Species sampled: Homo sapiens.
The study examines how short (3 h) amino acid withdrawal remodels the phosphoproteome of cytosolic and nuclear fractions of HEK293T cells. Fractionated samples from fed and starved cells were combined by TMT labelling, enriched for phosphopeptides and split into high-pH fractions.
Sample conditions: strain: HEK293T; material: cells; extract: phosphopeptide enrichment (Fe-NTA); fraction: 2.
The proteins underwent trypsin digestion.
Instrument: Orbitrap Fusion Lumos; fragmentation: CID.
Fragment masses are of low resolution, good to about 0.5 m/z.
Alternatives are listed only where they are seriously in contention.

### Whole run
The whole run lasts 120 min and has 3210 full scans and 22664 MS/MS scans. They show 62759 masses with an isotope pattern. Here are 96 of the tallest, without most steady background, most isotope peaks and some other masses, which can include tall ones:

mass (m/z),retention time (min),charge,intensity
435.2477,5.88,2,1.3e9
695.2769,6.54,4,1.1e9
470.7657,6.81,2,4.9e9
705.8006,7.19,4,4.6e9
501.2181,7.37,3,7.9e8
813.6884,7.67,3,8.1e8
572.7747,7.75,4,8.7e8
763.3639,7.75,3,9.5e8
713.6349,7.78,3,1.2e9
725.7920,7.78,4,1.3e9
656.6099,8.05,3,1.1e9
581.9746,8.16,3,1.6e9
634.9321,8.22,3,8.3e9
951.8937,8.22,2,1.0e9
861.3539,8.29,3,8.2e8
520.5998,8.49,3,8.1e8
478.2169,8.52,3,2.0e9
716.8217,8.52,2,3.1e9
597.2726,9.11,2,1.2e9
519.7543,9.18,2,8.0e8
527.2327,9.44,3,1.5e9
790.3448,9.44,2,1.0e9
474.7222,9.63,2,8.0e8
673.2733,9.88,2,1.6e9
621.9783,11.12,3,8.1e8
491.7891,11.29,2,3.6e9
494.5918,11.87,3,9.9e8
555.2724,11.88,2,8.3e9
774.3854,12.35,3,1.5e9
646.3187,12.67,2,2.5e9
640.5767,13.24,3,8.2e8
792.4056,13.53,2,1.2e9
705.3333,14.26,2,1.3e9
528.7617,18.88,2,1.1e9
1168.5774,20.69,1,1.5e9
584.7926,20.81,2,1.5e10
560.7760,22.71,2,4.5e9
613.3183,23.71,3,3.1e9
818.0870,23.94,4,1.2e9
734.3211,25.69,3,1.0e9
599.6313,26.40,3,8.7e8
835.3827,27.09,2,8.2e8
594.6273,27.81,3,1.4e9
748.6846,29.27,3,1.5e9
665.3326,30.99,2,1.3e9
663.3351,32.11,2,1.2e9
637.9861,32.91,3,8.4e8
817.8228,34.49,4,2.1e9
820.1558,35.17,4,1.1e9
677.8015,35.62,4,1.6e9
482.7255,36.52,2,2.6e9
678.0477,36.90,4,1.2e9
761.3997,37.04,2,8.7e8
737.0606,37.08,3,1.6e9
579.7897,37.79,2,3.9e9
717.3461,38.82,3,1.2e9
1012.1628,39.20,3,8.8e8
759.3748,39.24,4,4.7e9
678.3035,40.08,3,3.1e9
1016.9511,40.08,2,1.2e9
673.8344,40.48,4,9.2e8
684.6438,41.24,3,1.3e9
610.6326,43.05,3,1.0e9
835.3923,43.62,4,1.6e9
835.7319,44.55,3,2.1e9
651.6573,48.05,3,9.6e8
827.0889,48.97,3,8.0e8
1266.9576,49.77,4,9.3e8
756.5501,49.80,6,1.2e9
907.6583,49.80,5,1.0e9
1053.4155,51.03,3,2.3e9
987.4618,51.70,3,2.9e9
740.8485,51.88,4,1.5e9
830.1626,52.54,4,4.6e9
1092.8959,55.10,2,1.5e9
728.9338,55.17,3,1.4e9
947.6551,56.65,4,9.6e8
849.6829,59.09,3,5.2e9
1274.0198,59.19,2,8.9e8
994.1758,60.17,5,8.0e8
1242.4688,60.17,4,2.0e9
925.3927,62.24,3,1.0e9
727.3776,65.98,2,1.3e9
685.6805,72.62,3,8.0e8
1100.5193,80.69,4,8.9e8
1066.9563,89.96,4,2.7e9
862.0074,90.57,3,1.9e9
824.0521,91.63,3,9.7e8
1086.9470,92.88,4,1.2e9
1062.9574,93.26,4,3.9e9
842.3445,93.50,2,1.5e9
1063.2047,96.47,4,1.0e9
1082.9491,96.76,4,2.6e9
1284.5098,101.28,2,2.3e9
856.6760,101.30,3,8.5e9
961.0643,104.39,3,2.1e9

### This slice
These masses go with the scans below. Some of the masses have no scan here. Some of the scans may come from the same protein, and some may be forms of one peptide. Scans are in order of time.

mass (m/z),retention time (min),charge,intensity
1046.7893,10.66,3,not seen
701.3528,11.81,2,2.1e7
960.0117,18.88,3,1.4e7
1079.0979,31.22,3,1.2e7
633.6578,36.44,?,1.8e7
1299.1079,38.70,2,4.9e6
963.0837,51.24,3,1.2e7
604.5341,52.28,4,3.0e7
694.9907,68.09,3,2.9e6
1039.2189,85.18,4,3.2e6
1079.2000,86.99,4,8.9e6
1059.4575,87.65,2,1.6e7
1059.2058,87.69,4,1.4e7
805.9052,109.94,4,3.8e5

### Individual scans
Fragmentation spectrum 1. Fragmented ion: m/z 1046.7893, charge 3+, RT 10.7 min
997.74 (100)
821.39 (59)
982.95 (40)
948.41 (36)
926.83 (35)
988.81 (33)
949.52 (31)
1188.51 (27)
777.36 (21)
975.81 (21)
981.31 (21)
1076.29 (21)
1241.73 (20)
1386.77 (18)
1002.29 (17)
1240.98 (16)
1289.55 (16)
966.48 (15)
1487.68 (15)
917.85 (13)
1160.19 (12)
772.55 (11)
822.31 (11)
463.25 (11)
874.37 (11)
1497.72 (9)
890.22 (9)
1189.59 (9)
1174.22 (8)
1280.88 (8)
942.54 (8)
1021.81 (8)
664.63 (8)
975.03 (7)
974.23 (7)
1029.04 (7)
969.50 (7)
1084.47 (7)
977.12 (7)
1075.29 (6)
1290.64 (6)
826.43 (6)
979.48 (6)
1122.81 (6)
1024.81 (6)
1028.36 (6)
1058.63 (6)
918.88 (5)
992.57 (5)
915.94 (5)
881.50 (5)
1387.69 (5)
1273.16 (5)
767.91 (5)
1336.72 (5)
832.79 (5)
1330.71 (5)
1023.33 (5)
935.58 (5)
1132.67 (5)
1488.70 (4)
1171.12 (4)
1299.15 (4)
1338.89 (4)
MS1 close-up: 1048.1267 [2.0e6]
Leading candidate: [TMT6plex]-TLNGGSDAQDGNQPQHN[Deamidated]GES[Phospho]NEDSK[TMT6plex] (0.85); alternatively other (0.15)
From: PC4 and SFRS1-interacting protein (PSIP1, O75475)
Fragment assignments:
m/z 463.25: y2+
m/z 777.36: y12-H3PO4++
m/z 821.39: y5+
m/z 822.31: y5+ 13C
m/z 826.43: y12++
m/z 874.37: b7+
m/z 890.22: y13++
m/z 926.83: y15-H3PO4++
m/z 975.81: y15++
m/z 982.95: b17++
m/z 1076.29: b19++
m/z 1188.51: b10+
m/z 1189.59: b10+ 13C
m/z 1280.88: b22++
m/z 1289.55: y9+ or b23-H3PO4++
m/z 1299.15: y23-H3PO4++
m/z 1487.68: b13+
m/z 1488.70: b13+ 13C

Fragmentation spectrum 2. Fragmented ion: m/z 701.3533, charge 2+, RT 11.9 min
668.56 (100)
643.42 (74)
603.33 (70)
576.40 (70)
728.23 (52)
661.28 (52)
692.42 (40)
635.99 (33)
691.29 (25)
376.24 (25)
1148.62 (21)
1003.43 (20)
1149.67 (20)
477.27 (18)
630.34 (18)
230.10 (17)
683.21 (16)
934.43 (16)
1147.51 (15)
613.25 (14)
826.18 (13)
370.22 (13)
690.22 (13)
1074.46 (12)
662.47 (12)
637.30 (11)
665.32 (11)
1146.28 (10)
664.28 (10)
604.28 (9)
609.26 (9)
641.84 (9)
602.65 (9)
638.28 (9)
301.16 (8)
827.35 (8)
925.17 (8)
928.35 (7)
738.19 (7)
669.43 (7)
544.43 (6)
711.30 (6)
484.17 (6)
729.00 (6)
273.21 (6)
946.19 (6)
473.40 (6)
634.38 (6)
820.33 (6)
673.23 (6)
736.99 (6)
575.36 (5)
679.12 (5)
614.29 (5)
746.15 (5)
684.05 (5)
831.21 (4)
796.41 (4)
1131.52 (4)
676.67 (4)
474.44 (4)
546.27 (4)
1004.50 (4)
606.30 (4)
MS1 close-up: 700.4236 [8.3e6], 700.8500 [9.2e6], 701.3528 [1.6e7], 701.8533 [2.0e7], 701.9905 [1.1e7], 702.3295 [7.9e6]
Leading candidate: [TMT6plex]-AS[Phospho]NEDVTK[TMT6plex] (0.99)
From: PC4 and SFRS1-interacting protein (PSIP1, O75475)
Fragment assignments:
m/z 273.21: a1+
m/z 301.16: b1+
m/z 370.22: b2-H3PO4+
m/z 376.24: y1+
m/z 477.27: y2+
m/z 484.17: b3-H3PO4+
m/z 576.40: y3+
m/z 613.25: b4-H3PO4+
m/z 614.29: b4-H3PO4+ 13C
m/z 683.21: a4+
m/z 691.29: y4+
m/z 692.42: prec-H2O++
m/z 711.30: b4+
m/z 728.23: b5-H3PO4+
m/z 820.33: y5+
m/z 826.18: b5+
m/z 928.35: b7-H3PO4+
m/z 934.43: y6+
m/z 1003.43: y7-H3PO4+
m/z 1004.50: y7-H3PO4+ 13C

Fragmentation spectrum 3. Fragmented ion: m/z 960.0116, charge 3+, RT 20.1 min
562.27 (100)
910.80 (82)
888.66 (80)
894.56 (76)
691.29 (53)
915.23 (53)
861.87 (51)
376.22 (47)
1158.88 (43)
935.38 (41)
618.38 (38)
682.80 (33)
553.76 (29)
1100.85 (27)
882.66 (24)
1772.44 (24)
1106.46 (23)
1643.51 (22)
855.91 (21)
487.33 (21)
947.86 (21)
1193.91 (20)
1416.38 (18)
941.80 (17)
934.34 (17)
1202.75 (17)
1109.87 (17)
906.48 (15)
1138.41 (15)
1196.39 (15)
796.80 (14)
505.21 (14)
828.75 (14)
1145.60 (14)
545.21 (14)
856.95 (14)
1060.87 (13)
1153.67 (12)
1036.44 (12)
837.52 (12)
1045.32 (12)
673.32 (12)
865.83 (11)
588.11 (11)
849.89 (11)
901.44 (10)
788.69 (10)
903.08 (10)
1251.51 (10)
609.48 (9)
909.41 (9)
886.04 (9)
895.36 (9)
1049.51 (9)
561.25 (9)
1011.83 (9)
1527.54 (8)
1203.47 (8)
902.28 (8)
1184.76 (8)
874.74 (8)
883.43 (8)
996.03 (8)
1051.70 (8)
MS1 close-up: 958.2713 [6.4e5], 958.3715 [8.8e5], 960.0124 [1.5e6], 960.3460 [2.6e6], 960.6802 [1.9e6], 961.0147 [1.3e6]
Leading candidate: [TMT6plex]-TGVTS[Phospho]T[Phospho]S[Phospho]DS[Phospho]EEEGDDQEGEK[TMT6plex] (0.50); alternatively [TMT6plex]-TGVT[Phospho]S[Phospho]TS[Phospho]DS[Phospho]EEEGDDQEGEK[TMT6plex] (0.15); alternatively [TMT6plex]-TGVT[Phospho]S[Phospho]T[Phospho]S[Phospho]DSEEEGDDQEGEK[TMT6plex] (0.10); alternatively [TMT6plex]-TGVT[Phospho]S[Phospho]T[Phospho]SDS[Phospho]EEEGDDQEGEK[TMT6plex] (0.05); alternatively other (0.20)
From: PC4 and SFRS1-interacting protein (PSIP1, O75475), if the peptide is right
Fragment assignments, taking the likeliest candidate:
m/z 376.22: y1+
m/z 487.33: b3+
m/z 505.21: y2+
m/z 545.21: y3-NH3+
m/z 553.76: y8++
m/z 562.27: y3+
m/z 618.38: y9++
m/z 673.32: y4-H2O+
m/z 682.80: y10++
m/z 691.29: y4+
m/z 888.66: y13++
m/z 915.23: b13++
m/z 934.34: y6+
m/z 1045.32: b16-H3PO4++
m/z 1049.51: y7+
m/z 1106.46: y8+
m/z 1109.87: b17-H3PO4++
m/z 1138.41: b18-H3PO4++
m/z 1158.88: b17++
m/z 1196.39: y17++
m/z 1202.75: b19-H3PO4++
m/z 1416.38: b10-H3PO4+
m/z 1643.51: b11+
m/z 1772.44: b12+

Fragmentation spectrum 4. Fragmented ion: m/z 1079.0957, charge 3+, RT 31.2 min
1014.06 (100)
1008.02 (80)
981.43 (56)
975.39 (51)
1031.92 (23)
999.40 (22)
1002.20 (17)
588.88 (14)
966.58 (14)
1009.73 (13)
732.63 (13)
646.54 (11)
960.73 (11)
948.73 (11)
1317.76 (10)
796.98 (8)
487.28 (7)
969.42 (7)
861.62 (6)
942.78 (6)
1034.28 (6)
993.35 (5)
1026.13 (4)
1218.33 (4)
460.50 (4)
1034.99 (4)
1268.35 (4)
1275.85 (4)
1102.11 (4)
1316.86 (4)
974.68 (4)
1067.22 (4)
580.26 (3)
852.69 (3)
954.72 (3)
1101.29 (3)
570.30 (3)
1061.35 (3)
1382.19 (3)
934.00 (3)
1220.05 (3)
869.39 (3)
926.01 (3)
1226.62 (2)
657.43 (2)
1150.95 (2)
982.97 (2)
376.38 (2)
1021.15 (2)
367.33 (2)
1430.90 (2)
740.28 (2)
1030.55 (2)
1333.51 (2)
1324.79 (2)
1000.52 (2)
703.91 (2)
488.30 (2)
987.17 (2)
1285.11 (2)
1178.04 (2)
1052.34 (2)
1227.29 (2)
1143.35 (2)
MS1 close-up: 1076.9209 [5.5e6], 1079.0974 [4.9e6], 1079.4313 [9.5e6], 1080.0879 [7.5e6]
Leading candidate: [TMT6plex]-TGVTS[Phospho]T[Phospho]S[Phospho]DS[Phospho]EEEGDDQEGEK[TMT6plex]K[TMT6plex] (0.50); alternatively [TMT6plex]-TGVT[Phospho]ST[Phospho]S[Phospho]DS[Phospho]EEEGDDQEGEK[TMT6plex]K[TMT6plex] (0.20); alternatively [TMT6plex]-TGVT[Phospho]S[Phospho]TS[Phospho]DS[Phospho]EEEGDDQEGEK[TMT6plex]K[TMT6plex] (0.10); alternatively [TMT6plex]-TGVT[Phospho]S[Phospho]T[Phospho]SDS[Phospho]EEEGDDQEGEK[TMT6plex]K[TMT6plex] (0.10)
From: PC4 and SFRS1-interacting protein (PSIP1, O75475)
Fragment assignments, taking the likeliest candidate:
m/z 367.33: y2++
m/z 376.38: y1+
m/z 460.50: y4++
m/z 487.28: b3+
m/z 488.30: b3+ 13C
m/z 570.30: b4-H2O+
m/z 588.88: y6++
m/z 646.54: y7++
m/z 657.43: b5-H3PO4+
m/z 732.63: y9++
m/z 796.98: y10++
m/z 861.62: y11++
m/z 926.01: y12++
m/z 960.73: y13-H3PO4++
m/z 981.43: b15-H3PO4++
m/z 1009.73: y13++
m/z 1067.22: y14++
m/z 1218.33: b8+

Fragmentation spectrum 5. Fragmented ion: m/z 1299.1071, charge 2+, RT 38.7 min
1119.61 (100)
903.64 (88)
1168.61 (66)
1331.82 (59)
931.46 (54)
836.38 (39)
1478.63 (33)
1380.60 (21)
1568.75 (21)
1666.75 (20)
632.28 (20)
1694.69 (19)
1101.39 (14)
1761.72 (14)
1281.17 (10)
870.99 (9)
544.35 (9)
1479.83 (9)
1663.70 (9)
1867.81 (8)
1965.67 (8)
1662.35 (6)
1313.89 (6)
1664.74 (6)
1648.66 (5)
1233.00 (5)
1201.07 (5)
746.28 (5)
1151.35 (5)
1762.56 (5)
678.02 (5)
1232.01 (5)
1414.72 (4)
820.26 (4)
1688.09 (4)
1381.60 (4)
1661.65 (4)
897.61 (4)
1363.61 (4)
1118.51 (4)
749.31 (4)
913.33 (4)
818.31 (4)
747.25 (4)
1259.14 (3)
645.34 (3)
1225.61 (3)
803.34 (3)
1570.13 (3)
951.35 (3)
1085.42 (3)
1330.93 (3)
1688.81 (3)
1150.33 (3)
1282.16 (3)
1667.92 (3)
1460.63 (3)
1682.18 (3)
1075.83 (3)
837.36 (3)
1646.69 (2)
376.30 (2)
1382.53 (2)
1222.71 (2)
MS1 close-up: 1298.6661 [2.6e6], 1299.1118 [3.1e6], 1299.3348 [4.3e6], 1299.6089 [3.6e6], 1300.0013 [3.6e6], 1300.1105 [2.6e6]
Leading candidate: [TMT6plex]-SLSDNGQPGT[Phospho]PDPADSGGTSAK[TMT6plex] (0.99)
From: Small subunit processome component 20 homolog (UTP20, O75691)
Fragment assignments:
m/z 376.30: y1+
m/z 632.28: b4+
m/z 746.28: b5+
m/z 749.31: y6+
m/z 803.34: b6+
m/z 836.38: y7+
m/z 837.36: y7+ 13C
m/z 913.33: b7-H2O+
m/z 931.46: b7+
m/z 951.35: y8+
m/z 1085.42: b9+
m/z 1119.61: y10+
m/z 1168.61: b10-H3PO4+
m/z 1331.82: y12+
m/z 1363.61: b11+
m/z 1380.60: b12-H3PO4+
m/z 1381.60: b12-H3PO4+ 13C
m/z 1414.72: y13-H3PO4+
m/z 1460.63: b12-H2O+
m/z 1478.63: b12+
m/z 1479.83: b12+ 13C
m/z 1568.75: y15-H3PO4+
m/z 1646.69: b14+
m/z 1648.66: y15-H2O+
m/z 1663.70: b15-H3PO4+
m/z 1664.74: b15-H3PO4+ 13C
m/z 1666.75: y15+
m/z 1667.92: y15+ 13C
m/z 1761.72: b15+
m/z 1762.56: b15+ 13C
m/z 1867.81: y18-H3PO4+

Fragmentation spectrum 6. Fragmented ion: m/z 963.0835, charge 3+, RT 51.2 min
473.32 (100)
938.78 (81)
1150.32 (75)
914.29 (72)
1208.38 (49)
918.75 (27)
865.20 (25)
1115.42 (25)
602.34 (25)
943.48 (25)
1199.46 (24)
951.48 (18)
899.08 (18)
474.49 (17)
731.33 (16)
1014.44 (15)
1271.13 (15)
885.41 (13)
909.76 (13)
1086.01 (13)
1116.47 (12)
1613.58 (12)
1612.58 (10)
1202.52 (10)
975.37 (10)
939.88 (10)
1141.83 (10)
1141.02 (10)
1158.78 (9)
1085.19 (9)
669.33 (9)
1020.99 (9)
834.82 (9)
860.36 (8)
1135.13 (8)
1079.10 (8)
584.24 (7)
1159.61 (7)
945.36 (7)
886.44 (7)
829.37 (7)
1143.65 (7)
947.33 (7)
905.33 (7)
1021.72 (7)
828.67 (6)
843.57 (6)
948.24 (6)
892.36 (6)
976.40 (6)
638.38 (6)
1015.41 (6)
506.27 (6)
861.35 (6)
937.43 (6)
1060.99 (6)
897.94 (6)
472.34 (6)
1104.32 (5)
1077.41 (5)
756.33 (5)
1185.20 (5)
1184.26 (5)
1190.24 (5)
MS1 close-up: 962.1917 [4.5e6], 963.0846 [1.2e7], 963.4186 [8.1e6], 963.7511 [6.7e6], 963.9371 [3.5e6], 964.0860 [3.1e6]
Leading candidate: [TMT6plex]-IYYSEETSS[Phospho]DQGNEDEEEPK[TMT6plex] (0.65); alternatively [TMT6plex]-IYYSEETS[Phospho]SDQGNEDEEEPK[TMT6plex] (0.30)
From: 1-phosphatidylinositol 4,5-bisphosphate phosphodiesterase gamma-1 (PLCG1, P19174)
Fragment assignments, taking the likeliest candidate:
m/z 473.32: y2+
m/z 474.49: y2+ 13C
m/z 506.27: b2+
m/z 584.24: y3-H2O+
m/z 602.34: y3+
m/z 638.38: y9++
m/z 669.33: b3+
m/z 731.33: y4+
m/z 756.33: b4+
m/z 860.36: y5+
m/z 885.41: b5+
m/z 886.44: b5+ 13C
m/z 892.36: b13++
m/z 937.43: y14++
m/z 975.37: y6+
m/z 976.40: y6+ 13C
m/z 1014.44: b6+
m/z 1015.41: b6+ 13C
m/z 1060.99: y17-H3PO4++
m/z 1079.10: b16++
m/z 1115.42: b7+
m/z 1116.47: b7+ 13C
m/z 1158.78: b18-H3PO4++
m/z 1199.46: b18-H2O++ or b18-NH3++
m/z 1202.52: b8+
m/z 1208.38: b18++
m/z 1612.58: b11+
m/z 1613.58: b11+ 13C

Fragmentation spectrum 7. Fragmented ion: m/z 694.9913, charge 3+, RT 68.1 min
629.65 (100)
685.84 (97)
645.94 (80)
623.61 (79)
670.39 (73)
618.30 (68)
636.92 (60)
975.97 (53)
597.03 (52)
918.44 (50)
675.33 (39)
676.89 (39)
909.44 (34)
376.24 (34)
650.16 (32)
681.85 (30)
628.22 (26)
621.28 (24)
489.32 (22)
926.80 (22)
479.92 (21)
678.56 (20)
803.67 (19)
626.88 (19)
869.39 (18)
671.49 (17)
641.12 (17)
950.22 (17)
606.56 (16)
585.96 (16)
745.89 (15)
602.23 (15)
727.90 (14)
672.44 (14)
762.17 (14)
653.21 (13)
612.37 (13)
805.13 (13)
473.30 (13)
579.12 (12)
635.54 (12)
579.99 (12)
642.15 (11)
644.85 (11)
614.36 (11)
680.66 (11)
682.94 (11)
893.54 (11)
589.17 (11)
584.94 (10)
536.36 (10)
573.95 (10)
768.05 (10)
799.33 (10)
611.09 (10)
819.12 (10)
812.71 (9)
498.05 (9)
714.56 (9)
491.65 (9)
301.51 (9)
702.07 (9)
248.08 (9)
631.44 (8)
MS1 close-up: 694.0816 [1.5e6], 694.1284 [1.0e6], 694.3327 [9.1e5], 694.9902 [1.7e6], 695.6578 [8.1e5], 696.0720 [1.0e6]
Leading candidate: [TMT6plex]-ETEIS[Phospho]LK[TMT6plex]DS[Phospho]TLDN (0.45); alternatively [TMT6plex]-ET[Phospho]EISLK[TMT6plex]DS[Phospho]TLDN (0.30); alternatively [TMT6plex]-ETEIS[Phospho]LK[TMT6plex]DST[Phospho]LDN (0.15); alternatively [TMT6plex]-ET[Phospho]EISLK[TMT6plex]DST[Phospho]LDN (0.10)
From: PC4 and SFRS1-interacting protein (PSIP1, O75475)
Fragment assignments, taking the likeliest candidate:
m/z 248.08: y2+
m/z 491.65: b6++
m/z 589.17: b3+
m/z 670.39: b7++
m/z 727.90: b8++
m/z 869.39: b5+
m/z 918.44: b11++
m/z 975.97: b12++

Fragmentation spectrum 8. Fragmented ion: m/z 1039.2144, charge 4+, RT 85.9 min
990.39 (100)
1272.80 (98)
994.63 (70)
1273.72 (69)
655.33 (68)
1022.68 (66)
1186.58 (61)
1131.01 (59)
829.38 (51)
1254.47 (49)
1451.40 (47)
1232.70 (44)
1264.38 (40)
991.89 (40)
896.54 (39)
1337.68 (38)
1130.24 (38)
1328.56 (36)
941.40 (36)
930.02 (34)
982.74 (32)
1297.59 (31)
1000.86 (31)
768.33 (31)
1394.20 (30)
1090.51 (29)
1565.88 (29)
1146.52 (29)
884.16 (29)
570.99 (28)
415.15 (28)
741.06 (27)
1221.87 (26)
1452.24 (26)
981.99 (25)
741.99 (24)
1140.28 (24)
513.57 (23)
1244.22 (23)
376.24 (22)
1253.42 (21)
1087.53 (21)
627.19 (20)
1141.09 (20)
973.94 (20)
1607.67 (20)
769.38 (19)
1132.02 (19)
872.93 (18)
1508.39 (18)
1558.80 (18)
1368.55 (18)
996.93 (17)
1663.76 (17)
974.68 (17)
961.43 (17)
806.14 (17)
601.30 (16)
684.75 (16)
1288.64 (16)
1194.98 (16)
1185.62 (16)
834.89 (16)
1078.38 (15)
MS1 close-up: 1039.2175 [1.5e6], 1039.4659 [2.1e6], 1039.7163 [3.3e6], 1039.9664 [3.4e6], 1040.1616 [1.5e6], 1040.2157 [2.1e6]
Leading candidate: [TMT6plex]-AASPVLQEDIDIEGVQSEGQDNGAEDS[Phospho]GDTEDELRR (0.70); alternatively [TMT6plex]-AASPVLQEDIDIEGVQS[Phospho]EGQDNGAEDSGDTEDELRR (0.10); alternatively [TMT6plex]-AASPVLQEDIDIEGVQSEGQDNGAEDSGDT[Phospho]EDELRR (0.10)
From: DNA repair protein XRCC1 (XRCC1, P18887)
Fragment assignments, taking the likeliest candidate:
m/z 570.99: b9++
m/z 655.33: b5+
m/z 768.33: b6+
m/z 769.38: b6+ 13C
m/z 884.16: b15++
m/z 896.54: b7+
m/z 1022.68: y18++
m/z 1090.51: y9+
m/z 1130.24: y20++
m/z 1185.62: y21-H2O++
m/z 1232.70: y33+++
m/z 1244.22: y22++
m/z 1272.80: y23++
m/z 1368.55: b11+
m/z 1451.40: y26++

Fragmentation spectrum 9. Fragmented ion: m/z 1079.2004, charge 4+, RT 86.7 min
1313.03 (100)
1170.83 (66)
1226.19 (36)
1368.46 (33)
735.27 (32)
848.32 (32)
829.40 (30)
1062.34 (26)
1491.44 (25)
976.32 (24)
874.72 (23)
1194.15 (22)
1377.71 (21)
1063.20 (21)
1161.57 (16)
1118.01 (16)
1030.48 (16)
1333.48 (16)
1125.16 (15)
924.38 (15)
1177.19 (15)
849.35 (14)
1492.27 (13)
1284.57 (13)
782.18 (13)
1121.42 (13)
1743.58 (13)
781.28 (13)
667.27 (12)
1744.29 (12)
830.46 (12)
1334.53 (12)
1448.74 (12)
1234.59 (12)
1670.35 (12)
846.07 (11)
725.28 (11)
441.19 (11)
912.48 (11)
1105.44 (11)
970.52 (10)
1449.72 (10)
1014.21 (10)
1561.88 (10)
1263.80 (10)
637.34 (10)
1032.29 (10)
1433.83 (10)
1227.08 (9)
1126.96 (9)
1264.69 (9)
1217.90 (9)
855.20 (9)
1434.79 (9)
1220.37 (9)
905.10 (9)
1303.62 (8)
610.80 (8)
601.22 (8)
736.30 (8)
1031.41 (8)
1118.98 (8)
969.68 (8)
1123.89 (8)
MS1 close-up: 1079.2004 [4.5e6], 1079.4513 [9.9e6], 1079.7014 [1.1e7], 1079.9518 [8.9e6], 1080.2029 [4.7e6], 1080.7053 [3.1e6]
Leading candidate: [TMT6plex]-AAS[Phospho]PVLQEDIDIEGVQSEGQDNGAEDS[Phospho]GDT[Phospho]EDELRR (0.95)
From: DNA repair protein XRCC1 (XRCC1, P18887)
Fragment assignments:
m/z 441.19: b3-H3PO4+
m/z 637.34: b5-H3PO4+
m/z 735.27: b5+
m/z 736.30: b5+ 13C
m/z 848.32: b6+
m/z 849.35: b6+ 13C
m/z 855.20: y14++
m/z 912.48: y15++ or y24-H2O+++
m/z 969.68: y16++
m/z 976.32: b7+
m/z 1032.29: y27+++
m/z 1062.34: y18++
m/z 1105.44: b8+
m/z 1121.42: y20-H3PO4++
m/z 1126.96: y19++
m/z 1170.83: y20++
m/z 1220.37: b9+
m/z 1234.59: y21++
m/z 1333.48: b10+
m/z 1334.53: b10+ 13C
m/z 1368.46: y24-NH3++ or y24-H2O++
m/z 1433.83: y25++
m/z 1448.74: b11+
m/z 1449.72: b11+ 13C
m/z 1491.44: y26++

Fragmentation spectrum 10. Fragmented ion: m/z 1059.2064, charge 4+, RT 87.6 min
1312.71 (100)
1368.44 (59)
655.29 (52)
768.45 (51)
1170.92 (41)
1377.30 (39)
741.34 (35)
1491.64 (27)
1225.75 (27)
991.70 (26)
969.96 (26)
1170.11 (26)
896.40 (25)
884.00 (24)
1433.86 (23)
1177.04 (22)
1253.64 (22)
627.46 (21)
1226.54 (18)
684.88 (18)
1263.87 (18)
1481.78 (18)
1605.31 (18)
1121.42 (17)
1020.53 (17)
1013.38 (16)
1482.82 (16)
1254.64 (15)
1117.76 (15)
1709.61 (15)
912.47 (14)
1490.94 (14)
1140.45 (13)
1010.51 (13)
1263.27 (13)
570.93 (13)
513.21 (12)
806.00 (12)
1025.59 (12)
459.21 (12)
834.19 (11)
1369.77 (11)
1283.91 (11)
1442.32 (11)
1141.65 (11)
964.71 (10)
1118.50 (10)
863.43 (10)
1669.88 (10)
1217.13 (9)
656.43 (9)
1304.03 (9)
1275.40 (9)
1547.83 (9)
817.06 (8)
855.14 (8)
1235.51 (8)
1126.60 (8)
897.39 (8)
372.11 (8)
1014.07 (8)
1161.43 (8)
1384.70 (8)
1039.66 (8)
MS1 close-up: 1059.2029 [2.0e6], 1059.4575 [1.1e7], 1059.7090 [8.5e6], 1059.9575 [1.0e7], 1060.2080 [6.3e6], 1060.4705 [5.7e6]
Relative to scan 9, this peptide measures about 79.98 Da lighter. The peaks in common include that scan's y16++, y20++ and y25++. Moved by the same mass: scan 9's b5+ to 655.29, b6+ to 768.45, b7+ to 896.40, b8+ to 1025.59, b9+ to 1140.45.
Leading candidate: [TMT6plex]-AASPVLQEDIDIEGVQSEGQDNGAEDS[Phospho]GDT[Phospho]EDELRR (0.98)
From: DNA repair protein XRCC1 (XRCC1, P18887)
Fragment assignments:
m/z 372.11: b2+
m/z 459.21: b3+
m/z 627.46: b10++ or a5+
m/z 655.29: b5+
m/z 656.43: b5+ 13C
m/z 741.34: b12++
m/z 768.45: b6+
m/z 863.43: y15-H3PO4++
m/z 896.40: b7+
m/z 897.39: b7+ 13C
m/z 912.47: y15++ or y24-H2O+++
m/z 969.96: y16++
m/z 1013.38: y18-H3PO4++
m/z 1025.59: b8+
m/z 1121.42: y20-H3PO4++
m/z 1140.45: b9+
m/z 1170.92: y20++
m/z 1253.64: b10+
m/z 1254.64: b10+ 13C
m/z 1263.27: b22++
m/z 1283.91: y22++
m/z 1312.71: y23++
m/z 1377.30: y24++
m/z 1384.70: y25-H3PO4++
m/z 1433.86: y25++
m/z 1481.78: b12+
m/z 1482.82: b12+ 13C
m/z 1490.94: y26++
m/z 1547.83: y27++
m/z 1605.31: y28++
m/z 1669.88: y29++
m/z 1709.61: y14+

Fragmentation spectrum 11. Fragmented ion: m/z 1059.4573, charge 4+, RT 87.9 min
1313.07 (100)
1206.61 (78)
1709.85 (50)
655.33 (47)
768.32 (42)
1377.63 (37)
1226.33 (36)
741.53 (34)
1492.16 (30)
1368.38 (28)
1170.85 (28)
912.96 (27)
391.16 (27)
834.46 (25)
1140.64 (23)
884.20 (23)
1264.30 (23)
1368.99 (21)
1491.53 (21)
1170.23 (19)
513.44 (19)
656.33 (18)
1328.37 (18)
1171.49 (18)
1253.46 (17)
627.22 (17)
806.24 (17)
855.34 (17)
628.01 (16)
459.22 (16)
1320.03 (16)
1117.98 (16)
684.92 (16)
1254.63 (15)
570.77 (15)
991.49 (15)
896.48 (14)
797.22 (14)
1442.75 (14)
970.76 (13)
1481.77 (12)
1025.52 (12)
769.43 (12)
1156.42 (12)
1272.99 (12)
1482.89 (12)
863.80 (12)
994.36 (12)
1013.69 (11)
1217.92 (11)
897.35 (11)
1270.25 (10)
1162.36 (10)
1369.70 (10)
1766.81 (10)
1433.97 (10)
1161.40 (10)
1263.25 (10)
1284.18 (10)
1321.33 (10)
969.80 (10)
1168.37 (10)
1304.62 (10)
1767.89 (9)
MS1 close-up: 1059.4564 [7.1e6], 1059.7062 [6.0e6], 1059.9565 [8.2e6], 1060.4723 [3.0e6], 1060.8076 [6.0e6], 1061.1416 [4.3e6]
Against scan 10, this peptide measures about 1.00 Da heavier. The peaks in common include scan 10's b8+, b9+, b12+, b12++, y20++, y23++, y24++ and y25++.
Leading candidate: [TMT6plex]-AASPVLQEDIDIEGVQSEGQDN[Deamidated]GAEDS[Phospho]GDT[Phospho]EDELRR (0.85); alternatively other (0.15)
From: DNA repair protein XRCC1 (XRCC1, P18887)
Fragment assignments:
m/z 459.22: b3+
m/z 655.33: b5+
m/z 656.33: b5+ 13C
m/z 741.53: b12++
m/z 768.32: b6+
m/z 769.43: b6+ 13C
m/z 855.34: y14++
m/z 863.80: y15-H3PO4++
m/z 896.48: b7+
m/z 897.35: b7+ 13C
m/z 1025.52: b8+
m/z 1140.64: b9+
m/z 1170.23: y9+
m/z 1170.85: y20++
m/z 1313.07: y23++
m/z 1377.63: y24++
m/z 1433.97: y25++
m/z 1442.75: y26-H3PO4++
m/z 1481.77: b12+
m/z 1482.89: b12+ 13C
m/z 1491.53: y26++
m/z 1709.85: b30++
m/z 1766.81: b15+
m/z 1767.89: b15+ 13C

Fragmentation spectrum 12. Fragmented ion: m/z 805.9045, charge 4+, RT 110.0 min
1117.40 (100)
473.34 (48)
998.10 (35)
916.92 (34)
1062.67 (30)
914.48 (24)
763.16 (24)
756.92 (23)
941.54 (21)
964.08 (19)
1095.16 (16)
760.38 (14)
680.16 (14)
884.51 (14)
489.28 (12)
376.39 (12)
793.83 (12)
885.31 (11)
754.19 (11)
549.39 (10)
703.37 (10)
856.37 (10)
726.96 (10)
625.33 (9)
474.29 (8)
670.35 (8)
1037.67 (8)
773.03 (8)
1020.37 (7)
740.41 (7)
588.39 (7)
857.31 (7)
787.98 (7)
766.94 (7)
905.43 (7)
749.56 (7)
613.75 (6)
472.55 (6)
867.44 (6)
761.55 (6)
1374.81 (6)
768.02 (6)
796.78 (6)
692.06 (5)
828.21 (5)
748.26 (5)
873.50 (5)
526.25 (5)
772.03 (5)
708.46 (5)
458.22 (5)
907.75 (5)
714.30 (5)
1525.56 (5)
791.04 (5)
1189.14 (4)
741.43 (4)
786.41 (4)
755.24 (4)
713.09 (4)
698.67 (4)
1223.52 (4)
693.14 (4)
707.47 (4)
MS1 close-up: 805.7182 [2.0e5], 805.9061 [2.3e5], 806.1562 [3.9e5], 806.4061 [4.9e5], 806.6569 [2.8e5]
Leading candidate: [TMT6plex]-SS[Phospho]PVPEM[Oxidation]LEESQELLEPVVDDVPK[TMT6plex] (0.75); alternatively [TMT6plex]-S[Phospho]SPVPEM[Oxidation]LEESQELLEPVVDDVPK[TMT6plex] (0.10); alternatively other (0.15)
From: DENN domain-containing protein 4C (DENND4C, Q5VZ89)
Fragment assignments, taking the likeliest candidate:
m/z 376.39: y1+
m/z 473.34: y2+
m/z 474.29: y2+ 13C
m/z 549.39: y8++
m/z 680.16: b4+
m/z 726.96: y11++
m/z 884.51: y6-NH3+
m/z 941.54: b14++
m/z 998.10: b15++
m/z 1062.67: b16++

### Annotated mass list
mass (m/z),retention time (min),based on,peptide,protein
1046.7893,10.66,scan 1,[TMT6plex]-TLNGGSDAQDGNQPQHN[Deamidated]GES[Phospho]NEDSK[TMT6plex],PSIP1
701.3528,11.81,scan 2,[TMT6plex]-AS[Phospho]NEDVTK[TMT6plex],PSIP1
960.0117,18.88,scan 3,[TMT6plex]-TGVTS[Phospho]T[Phospho]S[Phospho]DS[Phospho]EEEGDDQEGEK[TMT6plex] (uncertain),"PSIP1, if the peptide is right"
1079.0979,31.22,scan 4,[TMT6plex]-TGVTS[Phospho]T[Phospho]S[Phospho]DS[Phospho]EEEGDDQEGEK[TMT6plex]K[TMT6plex] (site uncertain),PSIP1
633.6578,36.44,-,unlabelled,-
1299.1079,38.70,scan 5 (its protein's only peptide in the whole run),[TMT6plex]-SLSDNGQPGT[Phospho]PDPADSGGTSAK[TMT6plex],UTP20 (rests on one peptide)
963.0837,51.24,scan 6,[TMT6plex]-IYYSEETSS[Phospho]DQGNEDEEEPK[TMT6plex] (site uncertain),PLCG1
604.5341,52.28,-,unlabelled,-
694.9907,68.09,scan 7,[TMT6plex]-ETEIS[Phospho]LK[TMT6plex]DS[Phospho]TLDN (site uncertain),PSIP1
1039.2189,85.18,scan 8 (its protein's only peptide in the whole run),[TMT6plex]-AASPVLQEDIDIEGVQSEGQDNGAEDS[Phospho]GDTEDELRR (site uncertain),XRCC1 (rests on one peptide)
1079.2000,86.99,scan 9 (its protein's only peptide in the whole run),[TMT6plex]-AAS[Phospho]PVLQEDIDIEGVQSEGQDNGAEDS[Phospho]GDT[Phospho]EDELRR,XRCC1 (rests on one peptide)
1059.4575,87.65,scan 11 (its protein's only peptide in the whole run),[TMT6plex]-AASPVLQEDIDIEGVQSEGQDN[Deamidated]GAEDS[Phospho]GDT[Phospho]EDELRR,XRCC1 (rests on one peptide)
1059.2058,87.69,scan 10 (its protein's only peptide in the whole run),[TMT6plex]-AASPVLQEDIDIEGVQSEGQDNGAEDS[Phospho]GDT[Phospho]EDELRR,XRCC1 (rests on one peptide)
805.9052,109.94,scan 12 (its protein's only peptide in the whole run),[TMT6plex]-SS[Phospho]PVPEM[Oxidation]LEESQELLEPVVDDVPK[TMT6plex] (site uncertain),DENND4C (rests on one peptide)

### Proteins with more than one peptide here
- Scans 1, 2, 4 and 7: 4 peptides of PC4 and SFRS1-interacting protein (PSIP1, O75475). These scans cover residues 128-135, 267-287, 477-501 and 518-530 of its 530 residues. Scan 3 may belong here too.